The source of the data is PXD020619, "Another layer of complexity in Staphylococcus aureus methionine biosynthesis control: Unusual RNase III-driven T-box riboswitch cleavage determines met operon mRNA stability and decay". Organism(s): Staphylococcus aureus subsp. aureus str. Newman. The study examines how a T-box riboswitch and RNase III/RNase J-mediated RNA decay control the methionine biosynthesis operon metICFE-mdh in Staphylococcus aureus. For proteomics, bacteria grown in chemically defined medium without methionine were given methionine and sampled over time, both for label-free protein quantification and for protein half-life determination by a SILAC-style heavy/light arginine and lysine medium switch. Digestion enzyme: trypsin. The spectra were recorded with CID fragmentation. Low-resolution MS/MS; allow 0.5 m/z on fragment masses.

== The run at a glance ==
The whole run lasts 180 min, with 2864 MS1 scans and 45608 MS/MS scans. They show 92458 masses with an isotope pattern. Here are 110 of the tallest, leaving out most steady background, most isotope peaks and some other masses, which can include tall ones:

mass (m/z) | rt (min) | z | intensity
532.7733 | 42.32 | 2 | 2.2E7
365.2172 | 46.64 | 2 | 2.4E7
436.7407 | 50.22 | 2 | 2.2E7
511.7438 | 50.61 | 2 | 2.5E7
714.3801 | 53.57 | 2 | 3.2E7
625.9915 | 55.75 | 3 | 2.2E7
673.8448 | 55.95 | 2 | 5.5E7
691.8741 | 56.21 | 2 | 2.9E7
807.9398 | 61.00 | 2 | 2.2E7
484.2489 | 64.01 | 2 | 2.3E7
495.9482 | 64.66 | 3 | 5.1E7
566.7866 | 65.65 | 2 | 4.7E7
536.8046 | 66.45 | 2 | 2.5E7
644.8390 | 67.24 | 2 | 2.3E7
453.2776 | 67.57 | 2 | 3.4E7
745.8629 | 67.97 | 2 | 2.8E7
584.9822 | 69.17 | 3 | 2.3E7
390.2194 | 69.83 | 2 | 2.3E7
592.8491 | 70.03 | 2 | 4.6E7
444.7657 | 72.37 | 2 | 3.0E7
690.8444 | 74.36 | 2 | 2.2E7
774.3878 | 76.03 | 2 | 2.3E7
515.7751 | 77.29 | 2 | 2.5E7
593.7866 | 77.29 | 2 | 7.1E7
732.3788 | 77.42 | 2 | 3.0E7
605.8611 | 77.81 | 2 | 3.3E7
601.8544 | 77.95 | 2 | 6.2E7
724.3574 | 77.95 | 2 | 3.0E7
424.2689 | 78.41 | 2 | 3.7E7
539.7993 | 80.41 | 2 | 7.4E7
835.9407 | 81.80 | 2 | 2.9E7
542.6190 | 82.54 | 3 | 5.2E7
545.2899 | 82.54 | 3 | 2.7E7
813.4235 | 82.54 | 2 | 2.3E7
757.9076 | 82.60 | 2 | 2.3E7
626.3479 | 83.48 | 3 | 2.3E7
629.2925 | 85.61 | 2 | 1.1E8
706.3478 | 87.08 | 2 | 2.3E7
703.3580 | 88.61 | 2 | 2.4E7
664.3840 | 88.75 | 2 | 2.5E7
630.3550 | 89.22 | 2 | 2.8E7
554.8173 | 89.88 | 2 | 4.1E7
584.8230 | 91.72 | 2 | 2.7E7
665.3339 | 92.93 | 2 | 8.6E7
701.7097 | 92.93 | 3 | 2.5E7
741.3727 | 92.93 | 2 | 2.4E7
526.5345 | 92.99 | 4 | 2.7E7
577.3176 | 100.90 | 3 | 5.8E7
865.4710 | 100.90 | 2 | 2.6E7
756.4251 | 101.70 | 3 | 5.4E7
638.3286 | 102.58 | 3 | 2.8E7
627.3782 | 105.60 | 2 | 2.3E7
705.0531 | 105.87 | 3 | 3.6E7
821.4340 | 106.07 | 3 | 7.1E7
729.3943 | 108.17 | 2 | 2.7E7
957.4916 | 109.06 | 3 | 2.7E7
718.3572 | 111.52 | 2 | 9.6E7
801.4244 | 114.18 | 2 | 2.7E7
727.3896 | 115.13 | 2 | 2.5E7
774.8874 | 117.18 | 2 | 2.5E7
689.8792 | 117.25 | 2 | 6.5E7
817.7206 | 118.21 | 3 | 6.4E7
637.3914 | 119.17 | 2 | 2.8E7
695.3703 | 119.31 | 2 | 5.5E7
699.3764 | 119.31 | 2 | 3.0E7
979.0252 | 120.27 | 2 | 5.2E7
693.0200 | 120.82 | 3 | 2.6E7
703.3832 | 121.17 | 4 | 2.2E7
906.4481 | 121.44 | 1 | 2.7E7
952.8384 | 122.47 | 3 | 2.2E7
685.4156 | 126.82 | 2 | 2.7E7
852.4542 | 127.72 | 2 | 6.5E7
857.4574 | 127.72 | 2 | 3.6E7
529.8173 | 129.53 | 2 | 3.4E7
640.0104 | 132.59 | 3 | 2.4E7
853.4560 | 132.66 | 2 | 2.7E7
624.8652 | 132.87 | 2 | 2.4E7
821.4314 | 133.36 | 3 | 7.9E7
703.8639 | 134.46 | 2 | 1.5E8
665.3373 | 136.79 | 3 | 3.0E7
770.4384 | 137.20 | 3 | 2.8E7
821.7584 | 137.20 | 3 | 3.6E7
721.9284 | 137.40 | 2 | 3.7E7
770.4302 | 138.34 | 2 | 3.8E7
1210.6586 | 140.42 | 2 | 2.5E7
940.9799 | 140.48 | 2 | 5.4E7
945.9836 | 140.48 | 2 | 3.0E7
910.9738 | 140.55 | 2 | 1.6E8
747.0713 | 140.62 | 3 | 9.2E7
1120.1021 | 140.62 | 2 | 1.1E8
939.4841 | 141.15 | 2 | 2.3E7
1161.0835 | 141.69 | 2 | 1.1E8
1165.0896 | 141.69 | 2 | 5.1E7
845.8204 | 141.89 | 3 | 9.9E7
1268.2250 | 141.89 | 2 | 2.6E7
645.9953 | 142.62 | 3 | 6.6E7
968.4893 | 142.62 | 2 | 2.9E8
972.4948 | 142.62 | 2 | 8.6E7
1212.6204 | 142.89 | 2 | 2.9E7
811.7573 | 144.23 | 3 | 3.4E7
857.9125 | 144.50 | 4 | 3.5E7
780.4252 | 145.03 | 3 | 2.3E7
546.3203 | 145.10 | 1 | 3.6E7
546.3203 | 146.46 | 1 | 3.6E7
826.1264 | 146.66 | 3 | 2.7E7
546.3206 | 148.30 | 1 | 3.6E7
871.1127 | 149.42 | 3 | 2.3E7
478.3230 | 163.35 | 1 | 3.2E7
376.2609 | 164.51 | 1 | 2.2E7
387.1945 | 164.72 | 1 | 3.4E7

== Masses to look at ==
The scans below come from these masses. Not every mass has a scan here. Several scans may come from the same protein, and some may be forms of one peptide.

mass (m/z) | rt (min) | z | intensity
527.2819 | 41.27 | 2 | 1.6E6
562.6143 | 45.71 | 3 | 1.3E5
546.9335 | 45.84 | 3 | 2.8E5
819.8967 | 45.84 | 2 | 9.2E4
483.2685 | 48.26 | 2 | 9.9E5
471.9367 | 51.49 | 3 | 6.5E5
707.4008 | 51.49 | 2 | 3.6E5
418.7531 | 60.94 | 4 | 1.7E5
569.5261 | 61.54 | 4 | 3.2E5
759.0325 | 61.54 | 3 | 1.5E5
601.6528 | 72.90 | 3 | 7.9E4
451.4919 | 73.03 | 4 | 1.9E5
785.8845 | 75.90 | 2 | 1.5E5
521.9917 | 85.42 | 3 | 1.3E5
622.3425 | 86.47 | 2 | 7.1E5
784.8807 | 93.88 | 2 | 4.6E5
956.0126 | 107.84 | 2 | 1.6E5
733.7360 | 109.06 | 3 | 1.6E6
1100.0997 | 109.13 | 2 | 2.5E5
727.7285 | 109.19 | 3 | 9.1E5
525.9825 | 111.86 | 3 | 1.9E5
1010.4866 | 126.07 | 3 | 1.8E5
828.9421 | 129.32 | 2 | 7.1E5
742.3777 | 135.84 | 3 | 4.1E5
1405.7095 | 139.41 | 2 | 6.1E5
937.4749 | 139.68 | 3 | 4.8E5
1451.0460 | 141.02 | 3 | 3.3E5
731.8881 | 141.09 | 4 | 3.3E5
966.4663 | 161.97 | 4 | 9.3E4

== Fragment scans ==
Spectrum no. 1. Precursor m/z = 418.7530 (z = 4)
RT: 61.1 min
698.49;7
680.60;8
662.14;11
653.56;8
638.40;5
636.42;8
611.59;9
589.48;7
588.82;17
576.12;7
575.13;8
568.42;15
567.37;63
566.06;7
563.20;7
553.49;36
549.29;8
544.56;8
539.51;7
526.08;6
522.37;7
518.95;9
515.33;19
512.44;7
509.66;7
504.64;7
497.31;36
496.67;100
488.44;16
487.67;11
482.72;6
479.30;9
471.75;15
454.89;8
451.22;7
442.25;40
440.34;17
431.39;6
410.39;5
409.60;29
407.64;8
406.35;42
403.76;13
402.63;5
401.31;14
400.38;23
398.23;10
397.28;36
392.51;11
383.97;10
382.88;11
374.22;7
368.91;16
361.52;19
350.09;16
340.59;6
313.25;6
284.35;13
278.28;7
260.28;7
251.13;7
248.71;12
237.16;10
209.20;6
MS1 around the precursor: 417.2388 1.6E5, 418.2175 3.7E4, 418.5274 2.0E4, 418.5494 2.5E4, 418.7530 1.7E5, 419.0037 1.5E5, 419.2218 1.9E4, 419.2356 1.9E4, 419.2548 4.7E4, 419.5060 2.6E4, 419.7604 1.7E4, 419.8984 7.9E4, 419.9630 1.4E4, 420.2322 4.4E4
Marked peaks: 496.67 [b(9)(2+)] | 567.37 [y(5)] | 553.49 [b(10)(2+)] | 397.28 [y(3)] | 588.82 [b(11)(2+)] | 440.34 [b(8)(2+)] | 350.09 [b(3)] | 568.42 [y(5) iso1] | 284.35 [y(5)(2+)] | 248.71 [y(4)(2+)] | 662.14 [y(12)(2+)] | 382.88 [b(7)(2+)] | 237.16 [b(2)] | 398.23 [y(3) iso1] | 518.95 [y(9)(2+)] | 611.59 [y(11)(2+)] | 479.30 [y(4)-NH3 or y(13)(3+)] | 636.42 [b(6)] | 680.60 [y(6)] | 454.89 [y(8)(2+)] | 260.28 [y(2)] | 451.22 [b(4)] | 522.37 [b(5)] | 209.20 [a(2)] | 638.40 [b(12)(2+)]
Proposed sequence: HVITANKDLLAVHLK (confidence 0.99)

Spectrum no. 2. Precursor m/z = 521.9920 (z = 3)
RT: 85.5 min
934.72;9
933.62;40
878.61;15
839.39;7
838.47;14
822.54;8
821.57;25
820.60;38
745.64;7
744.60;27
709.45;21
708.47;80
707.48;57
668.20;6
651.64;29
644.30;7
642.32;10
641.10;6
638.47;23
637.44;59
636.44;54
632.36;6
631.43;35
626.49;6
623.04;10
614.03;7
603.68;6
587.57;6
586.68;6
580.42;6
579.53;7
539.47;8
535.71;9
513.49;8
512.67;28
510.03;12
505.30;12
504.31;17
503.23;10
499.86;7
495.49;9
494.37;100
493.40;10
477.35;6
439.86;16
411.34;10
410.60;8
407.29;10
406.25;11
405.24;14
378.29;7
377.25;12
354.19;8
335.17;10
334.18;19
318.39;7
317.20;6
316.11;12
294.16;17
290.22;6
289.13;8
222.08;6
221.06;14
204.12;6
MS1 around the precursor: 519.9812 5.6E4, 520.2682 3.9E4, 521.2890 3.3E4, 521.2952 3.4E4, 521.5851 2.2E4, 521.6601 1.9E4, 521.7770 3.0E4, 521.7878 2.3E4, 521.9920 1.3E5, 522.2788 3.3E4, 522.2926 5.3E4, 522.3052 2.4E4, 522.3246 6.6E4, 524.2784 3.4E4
Marked peaks: 494.37 [y(4)] | 707.48 [b(6)] | 636.44 [b(5)] | 933.62 [b(8)] | 820.60 [b(7)] | 631.43 [y(5)] | 744.60 [y(6)] | 821.57 [b(7) iso1] | 504.31 [b(4)-H2O] | 934.72 [b(8) iso1] | 495.49 [y(4) iso1] | 354.19 [b(6)(2+)] | 745.64 [y(6) iso1] | 641.10 [b(11)(2+)] | 632.36 [y(5) iso1] | 477.35 [y(4)-NH3]
Proposed sequence: R(+10.01)LELNAIIHPIVR(+10.01) (confidence 0.99)

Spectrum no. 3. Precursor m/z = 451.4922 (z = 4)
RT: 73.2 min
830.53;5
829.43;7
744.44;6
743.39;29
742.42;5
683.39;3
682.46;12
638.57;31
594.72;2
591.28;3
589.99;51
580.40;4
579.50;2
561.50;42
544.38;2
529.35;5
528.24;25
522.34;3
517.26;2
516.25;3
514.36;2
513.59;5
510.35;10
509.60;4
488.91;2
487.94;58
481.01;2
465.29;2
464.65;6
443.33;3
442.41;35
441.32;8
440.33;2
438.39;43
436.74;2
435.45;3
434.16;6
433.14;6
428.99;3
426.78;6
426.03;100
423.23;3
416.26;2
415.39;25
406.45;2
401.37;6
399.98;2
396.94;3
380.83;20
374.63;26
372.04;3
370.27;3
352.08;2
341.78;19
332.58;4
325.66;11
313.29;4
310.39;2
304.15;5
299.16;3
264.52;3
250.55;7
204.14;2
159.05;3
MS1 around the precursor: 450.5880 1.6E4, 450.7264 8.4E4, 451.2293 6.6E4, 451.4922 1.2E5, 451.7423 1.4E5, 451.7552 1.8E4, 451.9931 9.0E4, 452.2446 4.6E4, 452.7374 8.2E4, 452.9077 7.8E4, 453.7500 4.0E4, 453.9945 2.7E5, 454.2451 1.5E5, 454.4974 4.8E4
Marked peaks: 426.03 [y(11)(3+)] | 487.94 [y(8)(2+)] | 589.99 [y(10)(2+)] | 438.39 [y(7)(2+)] | 561.50 [y(9)(2+)] | 638.57 [y(11)(2+)] | 743.39 [y(6)-NH3] | 374.63 [y(9)(3+)] | 415.39 [b(8)(2+)] | 528.24 [b(5)] | 380.83 [y(6)(2+)] | 341.78 [b(7)(2+)] | 325.66 [y(8)(3+)] | 510.35 [b(5)-H2O] | 441.32 [b(4)] | 829.43 [b(8)] | 744.44 [y(6)-NH3 iso1] | 529.35 [b(5) iso1]
Proposed sequence: GHFVSPGFVDVHVHLR (confidence 0.99)

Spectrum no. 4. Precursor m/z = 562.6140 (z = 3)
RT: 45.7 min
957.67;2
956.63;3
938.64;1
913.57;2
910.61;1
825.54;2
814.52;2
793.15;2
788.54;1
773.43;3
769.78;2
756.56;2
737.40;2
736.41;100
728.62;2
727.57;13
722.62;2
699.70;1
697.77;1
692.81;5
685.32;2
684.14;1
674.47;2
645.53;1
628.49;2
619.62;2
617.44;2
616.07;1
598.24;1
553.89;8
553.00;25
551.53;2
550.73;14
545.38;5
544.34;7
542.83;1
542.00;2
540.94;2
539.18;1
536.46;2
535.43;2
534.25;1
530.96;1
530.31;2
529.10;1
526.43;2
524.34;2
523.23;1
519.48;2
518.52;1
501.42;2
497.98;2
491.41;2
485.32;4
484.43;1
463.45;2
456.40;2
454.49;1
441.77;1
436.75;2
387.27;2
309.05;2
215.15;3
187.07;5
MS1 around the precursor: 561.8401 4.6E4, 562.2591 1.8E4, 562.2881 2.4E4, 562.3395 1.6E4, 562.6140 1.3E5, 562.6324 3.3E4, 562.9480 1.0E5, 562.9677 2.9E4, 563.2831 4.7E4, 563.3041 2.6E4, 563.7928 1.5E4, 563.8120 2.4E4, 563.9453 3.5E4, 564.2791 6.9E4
Marked peaks: 736.41 [y(13)(2+)] | 727.57 [y(13)-H2O(2+)] | 187.07 [a(2)] | 692.81 [y(12)(2+)] | 215.15 [b(2)] | 526.43 [b(10)-H2O(2+)] | 674.47 [y(6)] | 463.45 [y(8)(2+)] | 628.49 [y(11)(2+)] | 756.56 [b(14)(2+)]
Proposed sequence: TLSEQTTHNGPLMTR (confidence 0.99)

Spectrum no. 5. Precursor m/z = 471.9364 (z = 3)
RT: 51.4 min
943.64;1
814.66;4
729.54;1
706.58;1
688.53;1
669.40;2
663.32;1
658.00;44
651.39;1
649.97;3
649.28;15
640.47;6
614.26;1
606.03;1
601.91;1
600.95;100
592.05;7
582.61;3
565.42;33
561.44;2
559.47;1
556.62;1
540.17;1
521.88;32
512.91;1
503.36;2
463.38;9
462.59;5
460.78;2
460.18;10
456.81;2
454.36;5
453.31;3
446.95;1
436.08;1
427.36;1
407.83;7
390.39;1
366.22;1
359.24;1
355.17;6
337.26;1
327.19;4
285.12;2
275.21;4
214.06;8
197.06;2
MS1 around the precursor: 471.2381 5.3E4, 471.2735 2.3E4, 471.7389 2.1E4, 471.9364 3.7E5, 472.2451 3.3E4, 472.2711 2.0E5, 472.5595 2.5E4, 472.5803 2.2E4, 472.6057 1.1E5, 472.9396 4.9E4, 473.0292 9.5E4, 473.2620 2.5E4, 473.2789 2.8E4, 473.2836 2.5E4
Marked peaks: 600.95 [y(11)(2+)] | 658.00 [y(12)(2+)] | 565.42 [y(10)(2+)] | 521.88 [y(9)(2+)] | 649.28 [y(12)-NH3(2+) or y(12)-H2O(2+)] | 463.38 [y(8)-H2O(2+)] | 214.06 [b(2)] | 407.83 [y(7)(2+)] | 355.17 [b(4)-NH3] | 275.21 [y(2)] | 453.31 [b(5)-H2O] | 285.12 [b(3)] | 197.06 [b(2)-NH3]
Proposed sequence: VNASVEPTLIDKK (confidence 0.99)

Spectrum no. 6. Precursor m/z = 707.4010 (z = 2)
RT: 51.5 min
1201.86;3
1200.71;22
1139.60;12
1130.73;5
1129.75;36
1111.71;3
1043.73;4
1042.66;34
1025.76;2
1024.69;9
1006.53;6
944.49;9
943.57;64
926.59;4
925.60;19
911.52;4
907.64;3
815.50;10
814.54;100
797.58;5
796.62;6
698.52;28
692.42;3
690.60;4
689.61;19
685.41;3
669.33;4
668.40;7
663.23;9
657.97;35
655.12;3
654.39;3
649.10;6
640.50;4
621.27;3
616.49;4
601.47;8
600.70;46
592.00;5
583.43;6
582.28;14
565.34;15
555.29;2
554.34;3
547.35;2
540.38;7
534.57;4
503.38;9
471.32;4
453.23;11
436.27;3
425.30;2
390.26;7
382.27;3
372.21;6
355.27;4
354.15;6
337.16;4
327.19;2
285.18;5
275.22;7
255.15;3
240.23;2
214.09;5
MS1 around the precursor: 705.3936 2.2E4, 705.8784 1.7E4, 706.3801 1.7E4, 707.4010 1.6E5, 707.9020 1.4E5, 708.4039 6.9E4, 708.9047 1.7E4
The same neutral mass as scan 5, at another charge and at about the same time. Shared peaks include scan 5's b(2), b(3), y(2), y(10)(2+), y(11)(2+) and y(12)(2+).
Marked peaks: 814.54 [y(7)] | 943.57 [y(8)] | 600.70 [y(11)(2+)] | 1129.75 [y(10)] | 657.97 [y(12)(2+)] | 1042.66 [y(9)] | 698.52 [p-H2O(2+)] | 1200.71 [y(11)] | 925.60 [y(8)-H2O] | 565.34 [y(10)(2+)] | 582.28 [b(6)-H2O] | 1139.60 [b(11)] | 453.23 [b(5)-H2O] | 815.50 [y(7) iso1] | 1024.69 [b(10)] | 944.49 [y(8) iso1] | 503.38 [y(4)] | 275.22 [y(2)] | 390.26 [y(3)] | 354.15 [b(4)-H2O] | 1006.53 [b(10)-H2O] | 1130.73 [y(10) iso1] | 285.18 [b(3)] | 214.09 [b(2)] | 1043.73 [y(9) iso1] | 471.32 [b(5)] | 911.52 [b(9)] | 616.49 [y(5)] | 1201.86 [y(11) iso1] | 1025.76 [b(10) iso1]
Proposed sequence: VNASVEPTLIDKK (confidence 0.99)

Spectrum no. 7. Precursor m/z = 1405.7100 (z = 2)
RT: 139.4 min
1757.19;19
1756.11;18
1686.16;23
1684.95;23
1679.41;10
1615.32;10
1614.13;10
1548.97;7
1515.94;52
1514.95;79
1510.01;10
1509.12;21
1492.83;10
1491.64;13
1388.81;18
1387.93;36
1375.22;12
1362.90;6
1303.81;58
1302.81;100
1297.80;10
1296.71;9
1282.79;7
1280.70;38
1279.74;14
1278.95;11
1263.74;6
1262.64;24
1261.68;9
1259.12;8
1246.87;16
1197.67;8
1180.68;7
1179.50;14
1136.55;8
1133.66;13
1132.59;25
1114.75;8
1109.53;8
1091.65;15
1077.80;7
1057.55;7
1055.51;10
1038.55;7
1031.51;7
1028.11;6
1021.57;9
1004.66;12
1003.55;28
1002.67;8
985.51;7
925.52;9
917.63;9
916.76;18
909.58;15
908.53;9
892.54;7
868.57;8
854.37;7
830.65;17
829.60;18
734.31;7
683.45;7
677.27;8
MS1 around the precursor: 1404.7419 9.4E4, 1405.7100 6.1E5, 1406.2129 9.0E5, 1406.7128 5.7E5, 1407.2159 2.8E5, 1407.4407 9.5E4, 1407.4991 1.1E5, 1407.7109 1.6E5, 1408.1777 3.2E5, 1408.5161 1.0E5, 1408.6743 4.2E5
Marked peaks: 1302.81 [y(12)] | 1514.95 [y(14)] | 1303.81 [y(12) iso1] | 1515.94 [y(14) iso1] | 1003.55 [y(9)] | 1132.59 [y(10)] | 1684.95 [y(16)] | 1757.19 [y(17) iso1] | 916.76 [y(8)] | 829.60 [y(7)] | 1756.11 [y(17)] | 1279.74 [b(12)-NH3] | 1179.50 [b(11)-H2O] | 1133.66 [y(10) iso1] | 1004.66 [y(9) iso1] | 1055.51 [b(9)] | 1614.13 [y(15)] | 1615.32 [y(15) iso1] | 1296.71 [b(12)] | 917.63 [y(8) iso1] | 1197.67 [b(11)] | 1109.53 [b(10)-NH3] | 1114.75 [y(10)-H2O] | 677.27 [b(6)] | 892.54 [b(8)] | 1548.97 [b(15)-NH3] | 1038.55 [b(9)-NH3] | 985.51 [y(9)-H2O]
Proposed sequence: VANYDNQSYAAVIVGLESSPEELITK (confidence 0.90)

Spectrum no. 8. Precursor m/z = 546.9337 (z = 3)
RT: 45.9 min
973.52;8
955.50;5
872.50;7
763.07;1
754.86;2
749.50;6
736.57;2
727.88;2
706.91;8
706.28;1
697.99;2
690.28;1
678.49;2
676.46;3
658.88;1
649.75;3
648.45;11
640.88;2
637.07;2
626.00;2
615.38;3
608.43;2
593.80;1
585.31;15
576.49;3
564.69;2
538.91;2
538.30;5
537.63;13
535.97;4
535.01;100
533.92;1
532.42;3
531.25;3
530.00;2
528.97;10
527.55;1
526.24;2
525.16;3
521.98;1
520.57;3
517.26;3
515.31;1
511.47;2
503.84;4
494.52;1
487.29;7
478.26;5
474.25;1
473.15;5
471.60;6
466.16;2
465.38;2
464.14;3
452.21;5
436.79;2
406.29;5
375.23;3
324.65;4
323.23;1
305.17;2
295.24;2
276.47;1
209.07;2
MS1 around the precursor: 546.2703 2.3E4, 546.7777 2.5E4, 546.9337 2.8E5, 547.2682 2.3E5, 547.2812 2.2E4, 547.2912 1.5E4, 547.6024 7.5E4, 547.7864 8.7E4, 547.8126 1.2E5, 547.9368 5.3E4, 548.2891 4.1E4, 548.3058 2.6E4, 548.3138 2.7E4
Marked peaks: 535.01 [y(5)] | 585.31 [y(10)(2+)] | 648.45 [y(6)] | 973.52 [b(9)-H2O] | 706.91 [y(13)(2+)] | 749.50 [y(7)] | 452.21 [b(5)-H2O] | 406.29 [y(4)] | 503.84 [y(9)(2+)] | 535.97 [y(5) iso1] | 615.38 [b(6)-H2O] | 375.23 [y(7)(2+)] | 517.26 [y(5)-H2O] | 209.07 [b(2)-H2O]
Proposed sequence: EPGGEYKETIETGTK (confidence 0.99)

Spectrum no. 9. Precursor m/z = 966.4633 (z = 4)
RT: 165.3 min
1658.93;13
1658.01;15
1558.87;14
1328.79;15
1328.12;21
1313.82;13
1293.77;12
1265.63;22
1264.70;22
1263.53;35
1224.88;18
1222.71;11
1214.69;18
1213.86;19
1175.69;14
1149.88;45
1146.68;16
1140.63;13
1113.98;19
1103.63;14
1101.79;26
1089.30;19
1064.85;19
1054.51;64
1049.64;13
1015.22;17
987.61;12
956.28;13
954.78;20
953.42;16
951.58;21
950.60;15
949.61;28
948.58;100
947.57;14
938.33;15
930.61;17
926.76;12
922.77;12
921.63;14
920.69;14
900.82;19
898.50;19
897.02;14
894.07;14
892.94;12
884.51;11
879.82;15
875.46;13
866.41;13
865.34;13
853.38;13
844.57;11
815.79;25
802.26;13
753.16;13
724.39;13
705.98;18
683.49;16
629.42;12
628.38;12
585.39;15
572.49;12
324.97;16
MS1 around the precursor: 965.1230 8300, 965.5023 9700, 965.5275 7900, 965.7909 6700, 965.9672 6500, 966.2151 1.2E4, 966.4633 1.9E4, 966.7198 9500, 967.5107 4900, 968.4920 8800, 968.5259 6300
Marked peaks: -
Proposed sequence: no peptide assigned

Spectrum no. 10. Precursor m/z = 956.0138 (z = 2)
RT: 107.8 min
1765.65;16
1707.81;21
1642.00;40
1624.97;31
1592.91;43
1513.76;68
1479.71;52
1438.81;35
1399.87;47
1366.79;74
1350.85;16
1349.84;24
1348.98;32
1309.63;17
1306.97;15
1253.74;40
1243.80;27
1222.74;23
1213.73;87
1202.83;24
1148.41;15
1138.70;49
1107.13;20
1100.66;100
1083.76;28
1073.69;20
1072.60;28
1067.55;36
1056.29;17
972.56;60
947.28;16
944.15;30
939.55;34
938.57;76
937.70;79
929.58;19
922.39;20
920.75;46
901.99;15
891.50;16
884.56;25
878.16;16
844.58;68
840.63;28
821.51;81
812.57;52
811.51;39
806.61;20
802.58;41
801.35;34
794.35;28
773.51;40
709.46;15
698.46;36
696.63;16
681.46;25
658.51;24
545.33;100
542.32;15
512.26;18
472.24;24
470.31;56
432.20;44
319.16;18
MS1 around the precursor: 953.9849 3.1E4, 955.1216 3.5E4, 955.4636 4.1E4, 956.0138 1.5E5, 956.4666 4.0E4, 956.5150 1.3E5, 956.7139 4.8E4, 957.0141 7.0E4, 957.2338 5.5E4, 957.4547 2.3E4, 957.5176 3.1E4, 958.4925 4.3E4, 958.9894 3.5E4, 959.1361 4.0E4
Marked peaks: 1100.66 [y(10)] | 545.33 [y(5)] | 1213.73 [y(11)] | 821.51 [y(15)(2+)] | 1366.79 [b(12)] | 1513.76 [y(14)] | 844.58 [y(8)] | 972.56 [y(9)] | 1479.71 [b(13)] | 1138.70 [b(10)] | 1399.87 [y(13)] | 432.20 [y(4)] | 1592.91 [b(14)] | 773.51 [y(7)] | 1253.74 [b(11)] | 1642.00 [y(15)] | 811.51 [b(7)] | 1067.55 [b(9)] | 698.46 [b(6)] | 794.35 [b(7)-NH3] | 681.46 [b(6)-NH3] | 658.51 [y(6)] | 1707.81 [b(15)] | 512.26 [b(4)] | 319.16 [y(3)] | 947.28 [p-H2O(2+)] | 878.16 [y(16)(2+)]
Proposed sequence: (+57.02)-VLQNGELQQADILIDGK (confidence 0.85)

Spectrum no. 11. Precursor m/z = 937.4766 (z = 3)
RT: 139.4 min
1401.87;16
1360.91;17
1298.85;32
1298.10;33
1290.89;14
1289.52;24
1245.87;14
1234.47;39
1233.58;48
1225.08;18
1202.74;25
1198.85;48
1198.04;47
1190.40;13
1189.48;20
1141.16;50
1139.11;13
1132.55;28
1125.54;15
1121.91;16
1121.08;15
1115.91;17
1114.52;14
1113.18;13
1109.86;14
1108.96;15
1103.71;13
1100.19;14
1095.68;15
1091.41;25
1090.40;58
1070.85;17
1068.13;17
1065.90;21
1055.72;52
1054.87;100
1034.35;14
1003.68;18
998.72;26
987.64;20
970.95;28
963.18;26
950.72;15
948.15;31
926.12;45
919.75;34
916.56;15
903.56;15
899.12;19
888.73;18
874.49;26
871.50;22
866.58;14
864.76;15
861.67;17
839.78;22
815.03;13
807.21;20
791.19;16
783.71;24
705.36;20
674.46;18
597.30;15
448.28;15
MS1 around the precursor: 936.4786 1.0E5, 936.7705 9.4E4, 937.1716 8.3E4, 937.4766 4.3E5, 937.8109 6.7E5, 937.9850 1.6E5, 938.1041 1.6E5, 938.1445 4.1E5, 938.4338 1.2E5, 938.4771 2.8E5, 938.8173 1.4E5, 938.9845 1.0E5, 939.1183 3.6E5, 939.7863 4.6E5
Marked peaks: 948.15 [b(18)(2+)] | 1132.55 [y(10)] | 783.71 [b(15)(2+)] | 839.78 [b(16)(2+)] | 705.36 [b(13)(2+)] | 1003.68 [y(19)(2+) or y(9)] | 1401.87 [y(13)] | 448.28 [b(4)] | 1095.68 [b(21)-H2O(2+)] | 916.56 [y(8)] | 1114.52 [y(10)-H2O]
Proposed sequence: VANYDNQSYAAVIVGLESSPEELITK (confidence 0.90)

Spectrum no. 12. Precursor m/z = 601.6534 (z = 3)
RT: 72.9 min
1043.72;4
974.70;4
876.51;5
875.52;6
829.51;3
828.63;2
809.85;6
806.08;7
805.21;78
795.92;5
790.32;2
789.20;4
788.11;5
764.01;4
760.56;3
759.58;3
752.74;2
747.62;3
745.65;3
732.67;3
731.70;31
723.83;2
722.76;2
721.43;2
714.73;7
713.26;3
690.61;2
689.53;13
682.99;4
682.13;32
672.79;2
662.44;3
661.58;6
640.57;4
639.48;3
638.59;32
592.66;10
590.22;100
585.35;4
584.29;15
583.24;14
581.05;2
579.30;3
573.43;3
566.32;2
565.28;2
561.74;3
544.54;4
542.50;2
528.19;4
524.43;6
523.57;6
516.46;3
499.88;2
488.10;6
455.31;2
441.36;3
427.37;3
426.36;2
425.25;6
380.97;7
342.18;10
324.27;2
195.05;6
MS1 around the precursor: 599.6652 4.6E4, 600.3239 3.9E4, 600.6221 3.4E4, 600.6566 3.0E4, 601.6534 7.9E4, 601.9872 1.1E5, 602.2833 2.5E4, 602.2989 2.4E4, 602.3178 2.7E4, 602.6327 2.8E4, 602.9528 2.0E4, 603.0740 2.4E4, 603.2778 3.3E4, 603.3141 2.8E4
Same neutral mass as scan 3, at another charge and at about the same time. Recurring here: that scan's b(4), b(5), b(8), y(10)(2+) and y(11)(2+).
Marked peaks: 590.22 [y(10)(2+)] | 805.21 [y(14)(2+)] | 638.59 [y(11)(2+)] | 682.13 [y(12)(2+)] | 731.70 [y(13)(2+)] | 689.53 [b(13)(2+)] | 342.18 [b(3)] | 195.05 [b(2)] | 875.52 [y(7)] | 425.25 [y(3)] | 974.70 [y(8)] | 528.19 [b(5)] | 829.51 [b(8)] | 441.36 [b(4)] | 760.56 [y(6)] | 426.36 [y(3) iso1]
Proposed sequence: GHFVSPGFVDVHVHLR (confidence 0.99)

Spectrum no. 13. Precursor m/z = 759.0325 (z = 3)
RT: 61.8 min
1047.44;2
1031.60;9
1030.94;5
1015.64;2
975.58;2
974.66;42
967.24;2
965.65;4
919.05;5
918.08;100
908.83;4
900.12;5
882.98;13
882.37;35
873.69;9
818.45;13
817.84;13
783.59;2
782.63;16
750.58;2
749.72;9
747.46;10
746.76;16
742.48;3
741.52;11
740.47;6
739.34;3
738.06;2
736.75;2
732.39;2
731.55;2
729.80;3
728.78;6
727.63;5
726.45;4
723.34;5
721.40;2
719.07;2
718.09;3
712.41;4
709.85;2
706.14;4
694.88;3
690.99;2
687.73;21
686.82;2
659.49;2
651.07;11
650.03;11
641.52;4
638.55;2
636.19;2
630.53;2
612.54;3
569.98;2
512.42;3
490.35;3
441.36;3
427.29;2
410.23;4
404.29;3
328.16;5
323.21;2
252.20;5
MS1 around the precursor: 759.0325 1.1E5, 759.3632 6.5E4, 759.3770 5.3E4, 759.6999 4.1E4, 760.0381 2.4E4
Marked peaks: 918.08 [y(16)(2+)] | 974.66 [y(17)(2+)] | 882.37 [y(15)(2+)] | 687.73 [y(18)(3+)] | 746.76 [y(12)(2+)] | 782.63 [y(13)(2+)] | 817.84 [y(14)(2+)] | 651.07 [b(12)(2+)] | 650.03 [y(17)(3+)] | 873.69 [y(15)-H2O(2+)] | 328.16 [b(3)] | 712.41 [b(7)] | 441.36 [b(4)] | 512.42 [b(5)] | 739.34 [y(6)]
Proposed sequence: DVLLAEAAGC(+57.02)HYHVC(+57.02)HVSTK(+8.01) (confidence 0.99)

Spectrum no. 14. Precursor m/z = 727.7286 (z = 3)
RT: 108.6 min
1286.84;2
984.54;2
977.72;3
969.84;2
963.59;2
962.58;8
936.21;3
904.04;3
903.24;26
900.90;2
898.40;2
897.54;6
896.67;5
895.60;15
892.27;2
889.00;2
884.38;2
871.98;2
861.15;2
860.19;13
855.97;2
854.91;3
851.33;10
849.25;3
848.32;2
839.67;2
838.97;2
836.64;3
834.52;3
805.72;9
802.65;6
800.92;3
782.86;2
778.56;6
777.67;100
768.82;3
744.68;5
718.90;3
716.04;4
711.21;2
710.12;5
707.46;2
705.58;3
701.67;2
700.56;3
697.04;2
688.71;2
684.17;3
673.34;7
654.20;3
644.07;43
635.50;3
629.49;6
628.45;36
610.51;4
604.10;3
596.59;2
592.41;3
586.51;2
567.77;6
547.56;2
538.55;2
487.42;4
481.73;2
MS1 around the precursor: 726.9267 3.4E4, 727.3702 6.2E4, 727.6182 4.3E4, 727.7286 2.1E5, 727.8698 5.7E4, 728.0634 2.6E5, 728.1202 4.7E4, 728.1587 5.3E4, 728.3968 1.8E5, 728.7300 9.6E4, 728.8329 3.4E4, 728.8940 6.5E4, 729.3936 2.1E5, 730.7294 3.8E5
Marked peaks: 777.67 [y(14)(2+)] | 644.07 [y(11)(2+)] | 628.45 [b(6)] | 903.24 [b(17)-H2O(2+)] | 895.60 [b(9)] | 962.58 [y(8)] | 802.65 [y(7)] | 629.49 [b(6) iso1] | 896.67 [b(9) iso1] | 487.42 [y(4)] | 700.56 [y(12)(2+)] | 963.59 [y(8) iso1] | 1286.84 [y(11)]
Proposed sequence: SKELGIPGIPNIC(+57.02)ESVQIAR (confidence 0.90)

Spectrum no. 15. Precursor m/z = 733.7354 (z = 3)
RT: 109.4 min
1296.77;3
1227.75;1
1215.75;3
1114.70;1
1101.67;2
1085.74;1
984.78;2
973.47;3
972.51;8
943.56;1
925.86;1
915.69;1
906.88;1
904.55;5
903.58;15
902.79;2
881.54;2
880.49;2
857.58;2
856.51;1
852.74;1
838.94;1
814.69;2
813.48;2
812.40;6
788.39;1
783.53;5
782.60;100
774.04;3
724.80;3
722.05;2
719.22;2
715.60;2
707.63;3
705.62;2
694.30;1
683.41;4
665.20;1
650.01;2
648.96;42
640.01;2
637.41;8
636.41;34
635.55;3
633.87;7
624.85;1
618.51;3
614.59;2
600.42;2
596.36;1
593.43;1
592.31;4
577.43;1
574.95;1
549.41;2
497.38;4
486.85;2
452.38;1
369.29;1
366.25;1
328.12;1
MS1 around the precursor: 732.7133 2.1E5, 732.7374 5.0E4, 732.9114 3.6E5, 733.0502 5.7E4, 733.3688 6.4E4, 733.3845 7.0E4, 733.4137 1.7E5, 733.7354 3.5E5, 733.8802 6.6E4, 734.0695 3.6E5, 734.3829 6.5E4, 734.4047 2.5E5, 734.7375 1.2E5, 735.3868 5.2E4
Marked peaks: 782.60 [y(14)(2+)] | 648.96 [y(11)(2+)] | 636.41 [b(6)] | 903.58 [b(9)] | 637.41 [b(6) iso1] | 812.40 [y(7)] | 904.55 [b(9) iso1] | 683.41 [y(6)] | 497.38 [y(4)] | 618.51 [b(6)-H2O] | 1296.77 [y(11)] | 614.59 [b(12)(2+)] | 640.01 [y(11)-H2O(2+)] | 813.48 [y(7) iso1]
Proposed sequence: SK(+8.01)ELGIPGIPNIC(+57.02)ESVQIAR(+10.01) (confidence 0.99)

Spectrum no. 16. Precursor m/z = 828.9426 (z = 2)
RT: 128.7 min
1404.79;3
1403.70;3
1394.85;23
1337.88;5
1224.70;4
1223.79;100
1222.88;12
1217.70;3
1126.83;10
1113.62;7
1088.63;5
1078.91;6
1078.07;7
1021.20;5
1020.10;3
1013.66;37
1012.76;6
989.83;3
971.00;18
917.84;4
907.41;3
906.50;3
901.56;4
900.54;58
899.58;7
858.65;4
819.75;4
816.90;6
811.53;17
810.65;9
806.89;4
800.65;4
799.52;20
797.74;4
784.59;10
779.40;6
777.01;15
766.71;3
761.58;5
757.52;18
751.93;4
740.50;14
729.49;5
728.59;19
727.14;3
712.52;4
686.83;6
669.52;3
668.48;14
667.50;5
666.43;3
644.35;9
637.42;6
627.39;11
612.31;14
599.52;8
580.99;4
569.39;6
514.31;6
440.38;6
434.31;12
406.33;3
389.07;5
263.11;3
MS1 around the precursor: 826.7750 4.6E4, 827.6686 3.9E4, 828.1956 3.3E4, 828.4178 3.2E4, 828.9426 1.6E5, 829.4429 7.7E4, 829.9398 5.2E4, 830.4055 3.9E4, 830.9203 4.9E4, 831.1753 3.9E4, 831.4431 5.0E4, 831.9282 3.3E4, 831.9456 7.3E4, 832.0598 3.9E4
Marked peaks: 1223.79 [y(11)] | 900.54 [y(8)] | 1013.66 [y(9)] | 1394.85 [y(13)] | 799.52 [y(7)] | 757.52 [b(7)] | 612.31 [y(11)(2+)] | 668.48 [y(6)] | 740.50 [b(7)-NH3] | 434.31 [b(4)] | 627.39 [b(6)-NH3] | 1126.83 [y(10)] | 644.35 [b(6)] | 514.31 [b(5)-NH3] | 569.39 [y(5)] | 440.38 [y(4)] | 1337.88 [y(12)] | 1088.63 [b(10)] | 901.56 [y(8) iso1] | 800.65 [y(7) iso1] | 1224.70 [y(11) iso1] | 858.65 [b(8)] | 1217.70 [b(11)] | 1404.79 [b(13) iso1] | 1403.70 [b(13)] | 406.33 [a(4)] | 263.11 [b(2)]
Proposed sequence: VYGNPILTMVEGEVK(+8.01) (confidence 0.99)

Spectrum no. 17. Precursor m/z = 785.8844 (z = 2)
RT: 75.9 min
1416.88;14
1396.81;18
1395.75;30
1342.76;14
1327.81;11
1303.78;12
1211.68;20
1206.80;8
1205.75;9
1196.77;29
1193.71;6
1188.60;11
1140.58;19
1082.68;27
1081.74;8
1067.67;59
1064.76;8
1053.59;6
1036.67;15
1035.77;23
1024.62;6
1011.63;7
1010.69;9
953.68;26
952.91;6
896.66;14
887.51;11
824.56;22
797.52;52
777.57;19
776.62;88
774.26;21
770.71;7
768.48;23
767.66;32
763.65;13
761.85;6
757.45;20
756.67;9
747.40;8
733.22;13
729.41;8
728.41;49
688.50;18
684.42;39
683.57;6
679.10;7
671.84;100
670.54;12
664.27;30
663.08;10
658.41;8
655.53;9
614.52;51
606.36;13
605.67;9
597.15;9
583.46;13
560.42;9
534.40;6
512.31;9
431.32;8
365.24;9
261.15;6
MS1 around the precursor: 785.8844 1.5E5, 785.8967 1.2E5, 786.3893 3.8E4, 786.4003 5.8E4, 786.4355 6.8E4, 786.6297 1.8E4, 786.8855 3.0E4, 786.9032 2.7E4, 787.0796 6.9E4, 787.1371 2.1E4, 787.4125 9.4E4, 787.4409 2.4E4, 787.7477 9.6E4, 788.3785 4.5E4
Marked peaks: 671.84 [y(10)(2+)] | 776.62 [p-H2O(2+)] | 728.41 [y(11)(2+)] | 1082.68 [y(8)] | 953.68 [y(7)] | 824.56 [y(6)] | 1211.68 [y(9)] | 1140.58 [b(9)] | 688.50 [y(5)] | 1416.88 [b(11)] | 1342.76 [y(10)] | 606.36 [y(9)(2+)] | 1303.78 [b(10)] | 670.54 [y(5)-H2O] | 663.08 [y(10)-H2O(2+)] | 560.42 [y(4)] | 431.32 [y(3)] | 747.40 [b(6)] | 1064.76 [y(8)-H2O] | 1193.71 [y(9)-H2O]
Proposed sequence: DIMEEEK(+8.01)QEYLK(+8.01) (confidence 0.99)

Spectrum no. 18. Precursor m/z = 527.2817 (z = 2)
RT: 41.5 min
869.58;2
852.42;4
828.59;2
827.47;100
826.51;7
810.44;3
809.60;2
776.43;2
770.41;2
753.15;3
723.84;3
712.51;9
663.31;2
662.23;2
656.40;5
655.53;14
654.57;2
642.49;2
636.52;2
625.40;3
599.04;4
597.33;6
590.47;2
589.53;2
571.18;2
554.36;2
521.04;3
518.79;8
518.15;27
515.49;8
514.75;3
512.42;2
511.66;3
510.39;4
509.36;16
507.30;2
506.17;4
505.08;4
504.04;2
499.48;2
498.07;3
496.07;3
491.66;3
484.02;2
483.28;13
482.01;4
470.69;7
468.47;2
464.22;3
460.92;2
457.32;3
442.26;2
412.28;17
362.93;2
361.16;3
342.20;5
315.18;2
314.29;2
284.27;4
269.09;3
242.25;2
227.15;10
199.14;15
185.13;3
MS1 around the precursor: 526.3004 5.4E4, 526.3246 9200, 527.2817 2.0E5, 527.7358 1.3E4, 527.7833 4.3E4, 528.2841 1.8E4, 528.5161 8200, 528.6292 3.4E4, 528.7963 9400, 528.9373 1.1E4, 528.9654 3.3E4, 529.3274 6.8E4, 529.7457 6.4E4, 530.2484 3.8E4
Marked peaks: 827.47 [y(7)] | 518.15 [p-H2O(2+)] | 412.28 [y(3)] | 199.14 [a(2)] | 483.28 [y(4)] | 227.15 [b(2)] | 712.51 [y(6)] | 597.33 [y(5)] | 342.20 [b(3)] | 284.27 [y(2)] | 852.42 [b(8)-NH3] | 457.32 [b(4)] | 185.13 [y(1)] | 810.44 [y(7)-NH3] | 869.58 [b(8)] | 828.59 [y(7) iso1] | 770.41 [b(7)]
Proposed sequence: LIDDNAQVR(+10.01) (confidence 0.99)

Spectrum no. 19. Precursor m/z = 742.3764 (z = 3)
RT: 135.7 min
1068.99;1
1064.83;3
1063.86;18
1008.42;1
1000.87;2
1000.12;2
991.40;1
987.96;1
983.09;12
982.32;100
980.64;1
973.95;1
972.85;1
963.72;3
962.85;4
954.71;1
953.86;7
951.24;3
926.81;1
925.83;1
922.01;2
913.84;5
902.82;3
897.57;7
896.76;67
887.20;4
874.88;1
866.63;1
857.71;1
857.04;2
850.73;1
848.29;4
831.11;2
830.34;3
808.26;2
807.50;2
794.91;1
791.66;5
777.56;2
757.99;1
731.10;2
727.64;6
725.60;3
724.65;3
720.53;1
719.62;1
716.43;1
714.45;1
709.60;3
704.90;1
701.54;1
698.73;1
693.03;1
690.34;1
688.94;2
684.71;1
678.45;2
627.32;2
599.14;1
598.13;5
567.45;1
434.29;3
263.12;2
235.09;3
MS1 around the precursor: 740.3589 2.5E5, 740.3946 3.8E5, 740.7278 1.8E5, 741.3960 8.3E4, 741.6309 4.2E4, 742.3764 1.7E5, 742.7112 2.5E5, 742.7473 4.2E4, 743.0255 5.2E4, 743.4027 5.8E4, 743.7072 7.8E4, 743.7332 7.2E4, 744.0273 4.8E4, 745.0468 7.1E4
Relative to scan 16, this peptide measures about 568.24 Da heavier. The peaks in common include scan 16's b(2) and b(4). Shifted by that mass, divided by the ion's charge: scan 16's y(11)(2+) to 896.76 (y(16)(2+) here).
Marked peaks: 982.32 [y(18)(2+) or b(18)(2+)] | 896.76 [y(16)(2+)] | 1063.86 [y(19)(2+)] | 598.13 [y(16)(3+)] | 791.66 [y(14)(2+)] | 235.09 [a(2)] | 434.29 [b(4)] | 263.12 [b(2)]
Proposed sequence: VYGNPILTMVEGEVKFEGDK (confidence 0.99)

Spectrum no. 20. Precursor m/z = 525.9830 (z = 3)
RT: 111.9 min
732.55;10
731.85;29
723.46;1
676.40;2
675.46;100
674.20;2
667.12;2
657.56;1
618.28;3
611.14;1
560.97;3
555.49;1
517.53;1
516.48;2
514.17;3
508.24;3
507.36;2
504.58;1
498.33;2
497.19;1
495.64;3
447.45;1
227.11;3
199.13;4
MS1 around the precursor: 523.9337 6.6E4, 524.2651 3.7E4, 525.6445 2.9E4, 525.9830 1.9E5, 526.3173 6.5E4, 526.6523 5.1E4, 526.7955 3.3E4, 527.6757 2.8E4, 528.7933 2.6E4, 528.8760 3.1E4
Marked peaks: 675.46 [y(11)(2+)] | 731.85 [y(12)(2+)] | 199.13 [a(2)] | 560.97 [y(9)(2+)] | 227.11 [b(2)] | 618.28 [y(10)(2+)] | 514.17 [y(4)]
Proposed sequence: ILNDILEK(+8.01)DVIFK(+8.01) (confidence 0.99)

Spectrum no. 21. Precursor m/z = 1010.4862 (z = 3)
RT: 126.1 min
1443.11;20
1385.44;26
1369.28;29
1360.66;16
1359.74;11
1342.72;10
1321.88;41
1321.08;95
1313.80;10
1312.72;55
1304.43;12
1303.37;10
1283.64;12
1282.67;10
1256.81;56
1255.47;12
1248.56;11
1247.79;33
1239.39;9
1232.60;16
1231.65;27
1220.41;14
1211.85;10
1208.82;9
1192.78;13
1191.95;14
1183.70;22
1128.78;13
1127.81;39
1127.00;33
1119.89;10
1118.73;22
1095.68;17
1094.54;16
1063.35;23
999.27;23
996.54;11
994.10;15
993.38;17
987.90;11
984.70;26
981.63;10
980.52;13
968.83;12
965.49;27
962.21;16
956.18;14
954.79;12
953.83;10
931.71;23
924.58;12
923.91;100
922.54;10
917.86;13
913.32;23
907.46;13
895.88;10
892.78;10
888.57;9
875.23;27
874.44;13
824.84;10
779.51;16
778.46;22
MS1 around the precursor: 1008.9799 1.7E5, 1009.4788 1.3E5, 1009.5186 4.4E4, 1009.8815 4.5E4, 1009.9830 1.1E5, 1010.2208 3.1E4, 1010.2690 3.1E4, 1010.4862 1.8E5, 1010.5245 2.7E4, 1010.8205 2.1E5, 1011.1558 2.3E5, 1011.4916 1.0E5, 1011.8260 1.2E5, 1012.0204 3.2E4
Marked peaks: 923.91 [y(22)(3+)] | 1321.08 [y(21)(2+)] | 1127.81 [y(18)(2+)] | 1127.00 [b(18)(2+)] | 1231.65 [y(10)] | 1063.35 [y(17)(2+)] | 778.46 [y(6)] | 1094.54 [y(9)] | 1232.60 [y(10) iso1] | 874.44 [y(14)(2+)] | 980.52 [y(8)] | 1359.74 [y(11)] | 981.63 [y(8) iso1] | 1282.67 [b(10)]
Proposed sequence: FNKEEQETYLFLQQHNSDWANIFK (confidence 0.90)

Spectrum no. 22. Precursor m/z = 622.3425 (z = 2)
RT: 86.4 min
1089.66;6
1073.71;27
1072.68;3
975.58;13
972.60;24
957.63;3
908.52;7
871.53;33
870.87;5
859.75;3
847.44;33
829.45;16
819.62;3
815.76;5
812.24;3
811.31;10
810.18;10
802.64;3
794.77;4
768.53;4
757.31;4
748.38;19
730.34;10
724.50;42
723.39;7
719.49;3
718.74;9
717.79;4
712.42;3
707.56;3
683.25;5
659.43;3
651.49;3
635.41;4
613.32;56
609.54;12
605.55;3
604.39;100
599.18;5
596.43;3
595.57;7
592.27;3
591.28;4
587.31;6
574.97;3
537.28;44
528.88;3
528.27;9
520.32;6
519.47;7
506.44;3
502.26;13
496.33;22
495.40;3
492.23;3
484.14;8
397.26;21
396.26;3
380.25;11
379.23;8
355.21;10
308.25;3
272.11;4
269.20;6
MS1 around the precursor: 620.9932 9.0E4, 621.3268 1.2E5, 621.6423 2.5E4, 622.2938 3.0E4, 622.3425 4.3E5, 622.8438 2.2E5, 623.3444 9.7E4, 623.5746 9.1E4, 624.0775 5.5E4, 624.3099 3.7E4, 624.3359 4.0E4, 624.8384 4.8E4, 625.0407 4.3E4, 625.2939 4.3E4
Marked peaks: 613.32 [p-H2O(2+)] | 537.28 [y(9)(2+)] | 724.50 [y(6)] | 871.53 [y(7)] | 847.44 [b(8)] | 1073.71 [y(9)] | 972.60 [y(8)] | 496.33 [y(4)] | 397.26 [y(3)] | 748.38 [b(7)] | 829.45 [b(8)-H2O] | 502.26 [b(5)-H2O] | 975.58 [b(9)] | 609.54 [y(5)] | 380.25 [y(3)-NH3] | 355.21 [b(4)-H2O] | 730.34 [b(7)-H2O] | 379.23 [y(3)-H2O] | 1089.66 [b(10)] | 520.32 [b(5)] | 269.20 [y(2)] | 635.41 [b(6)] | 1072.68 [b(10)-NH3] | 957.63 [b(9)-H2O]
Proposed sequence: GITTFDLVQNK(+8.01) (confidence 0.99)

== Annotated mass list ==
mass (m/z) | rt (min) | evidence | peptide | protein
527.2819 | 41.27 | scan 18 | LIDDNAQVR(+10.01) | pyrC
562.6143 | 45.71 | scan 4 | TLSEQTTHNGPLMTR | Aerobactin biosynthesis IucA/IucC family protein (A0A0H3K9S8)
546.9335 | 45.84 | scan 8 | EPGGEYKETIETGTK | pyrC
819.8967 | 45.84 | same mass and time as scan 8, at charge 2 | EPGGEYKETIETGTK | pyrC
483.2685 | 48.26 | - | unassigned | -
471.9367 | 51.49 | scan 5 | VNASVEPTLIDKK | metL
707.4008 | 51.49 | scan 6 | VNASVEPTLIDKK | metL
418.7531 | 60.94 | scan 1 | HVITANKDLLAVHLK | metL
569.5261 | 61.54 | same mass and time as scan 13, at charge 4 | DVLLAEAAGC(+57.02)HYHVC(+57.02)HVSTK(+8.01) | pyrC
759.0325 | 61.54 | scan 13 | DVLLAEAAGC(+57.02)HYHVC(+57.02)HVSTK(+8.01) | pyrC
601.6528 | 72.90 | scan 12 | GHFVSPGFVDVHVHLR | pyrC
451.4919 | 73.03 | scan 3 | GHFVSPGFVDVHVHLR | pyrC
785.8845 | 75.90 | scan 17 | DIMEEEK(+8.01)QEYLK(+8.01) | coaE
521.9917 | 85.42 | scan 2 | R(+10.01)LELNAIIHPIVR(+10.01) | coaE
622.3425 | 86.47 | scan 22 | GITTFDLVQNK(+8.01) | SAV1751
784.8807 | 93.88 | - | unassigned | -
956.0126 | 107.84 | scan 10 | (+57.02)-VLQNGELQQADILIDGK | pyrC
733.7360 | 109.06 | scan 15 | SK(+8.01)ELGIPGIPNIC(+57.02)ESVQIAR(+10.01) | pyrC
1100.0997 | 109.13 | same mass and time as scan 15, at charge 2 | SK(+8.01)ELGIPGIPNIC(+57.02)ESVQIAR(+10.01) | pyrC
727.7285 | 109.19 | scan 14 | SKELGIPGIPNIC(+57.02)ESVQIAR | pyrC
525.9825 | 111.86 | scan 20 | ILNDILEK(+8.01)DVIFK(+8.01) | Aerobactin biosynthesis IucA/IucC family protein (A0A0H3K9S8)
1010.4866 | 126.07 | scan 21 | FNKEEQETYLFLQQHNSDWANIFK | Aerobactin biosynthesis IucA/IucC family protein (A0A0H3K9S8)
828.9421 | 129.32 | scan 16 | VYGNPILTMVEGEVK(+8.01) | pyrC
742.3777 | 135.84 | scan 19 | VYGNPILTMVEGEVKFEGDK | pyrC
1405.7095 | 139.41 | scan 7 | VANYDNQSYAAVIVGLESSPEELITK | metL
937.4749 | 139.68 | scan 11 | VANYDNQSYAAVIVGLESSPEELITK | metL
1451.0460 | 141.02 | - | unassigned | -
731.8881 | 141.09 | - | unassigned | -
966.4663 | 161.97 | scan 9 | unassigned | -

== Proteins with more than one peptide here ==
- Scans 1, 5, 6, 7 and 11: 3 peptides of Homoserine dehydrogenase (metL, A0A0H3K8E1). These scans cover residues 99-113, 259-271 and 387-412 of its 426 residues.
- Scans 2 and 17: 2 peptides of Dephospho-CoA kinase (coaE, P63830). These scans cover residues 81-105 of its 207 residues.
- Scans 3, 8, 10, 12, 13, 14, 15, 16, 18 and 19: 8 peptides of Dihydroorotase (pyrC, P65905). These scans cover residues 9-25, 47-77, 109-117, 195-234 and 405-424 of its 424 residues.
- Scans 4, 20 and 21: 3 peptides of Aerobactin biosynthesis IucA/IucC family protein (NWMN_2082, A0A0H3K9S8). These scans cover residues 14-37 and 352-379 of its 658 residues.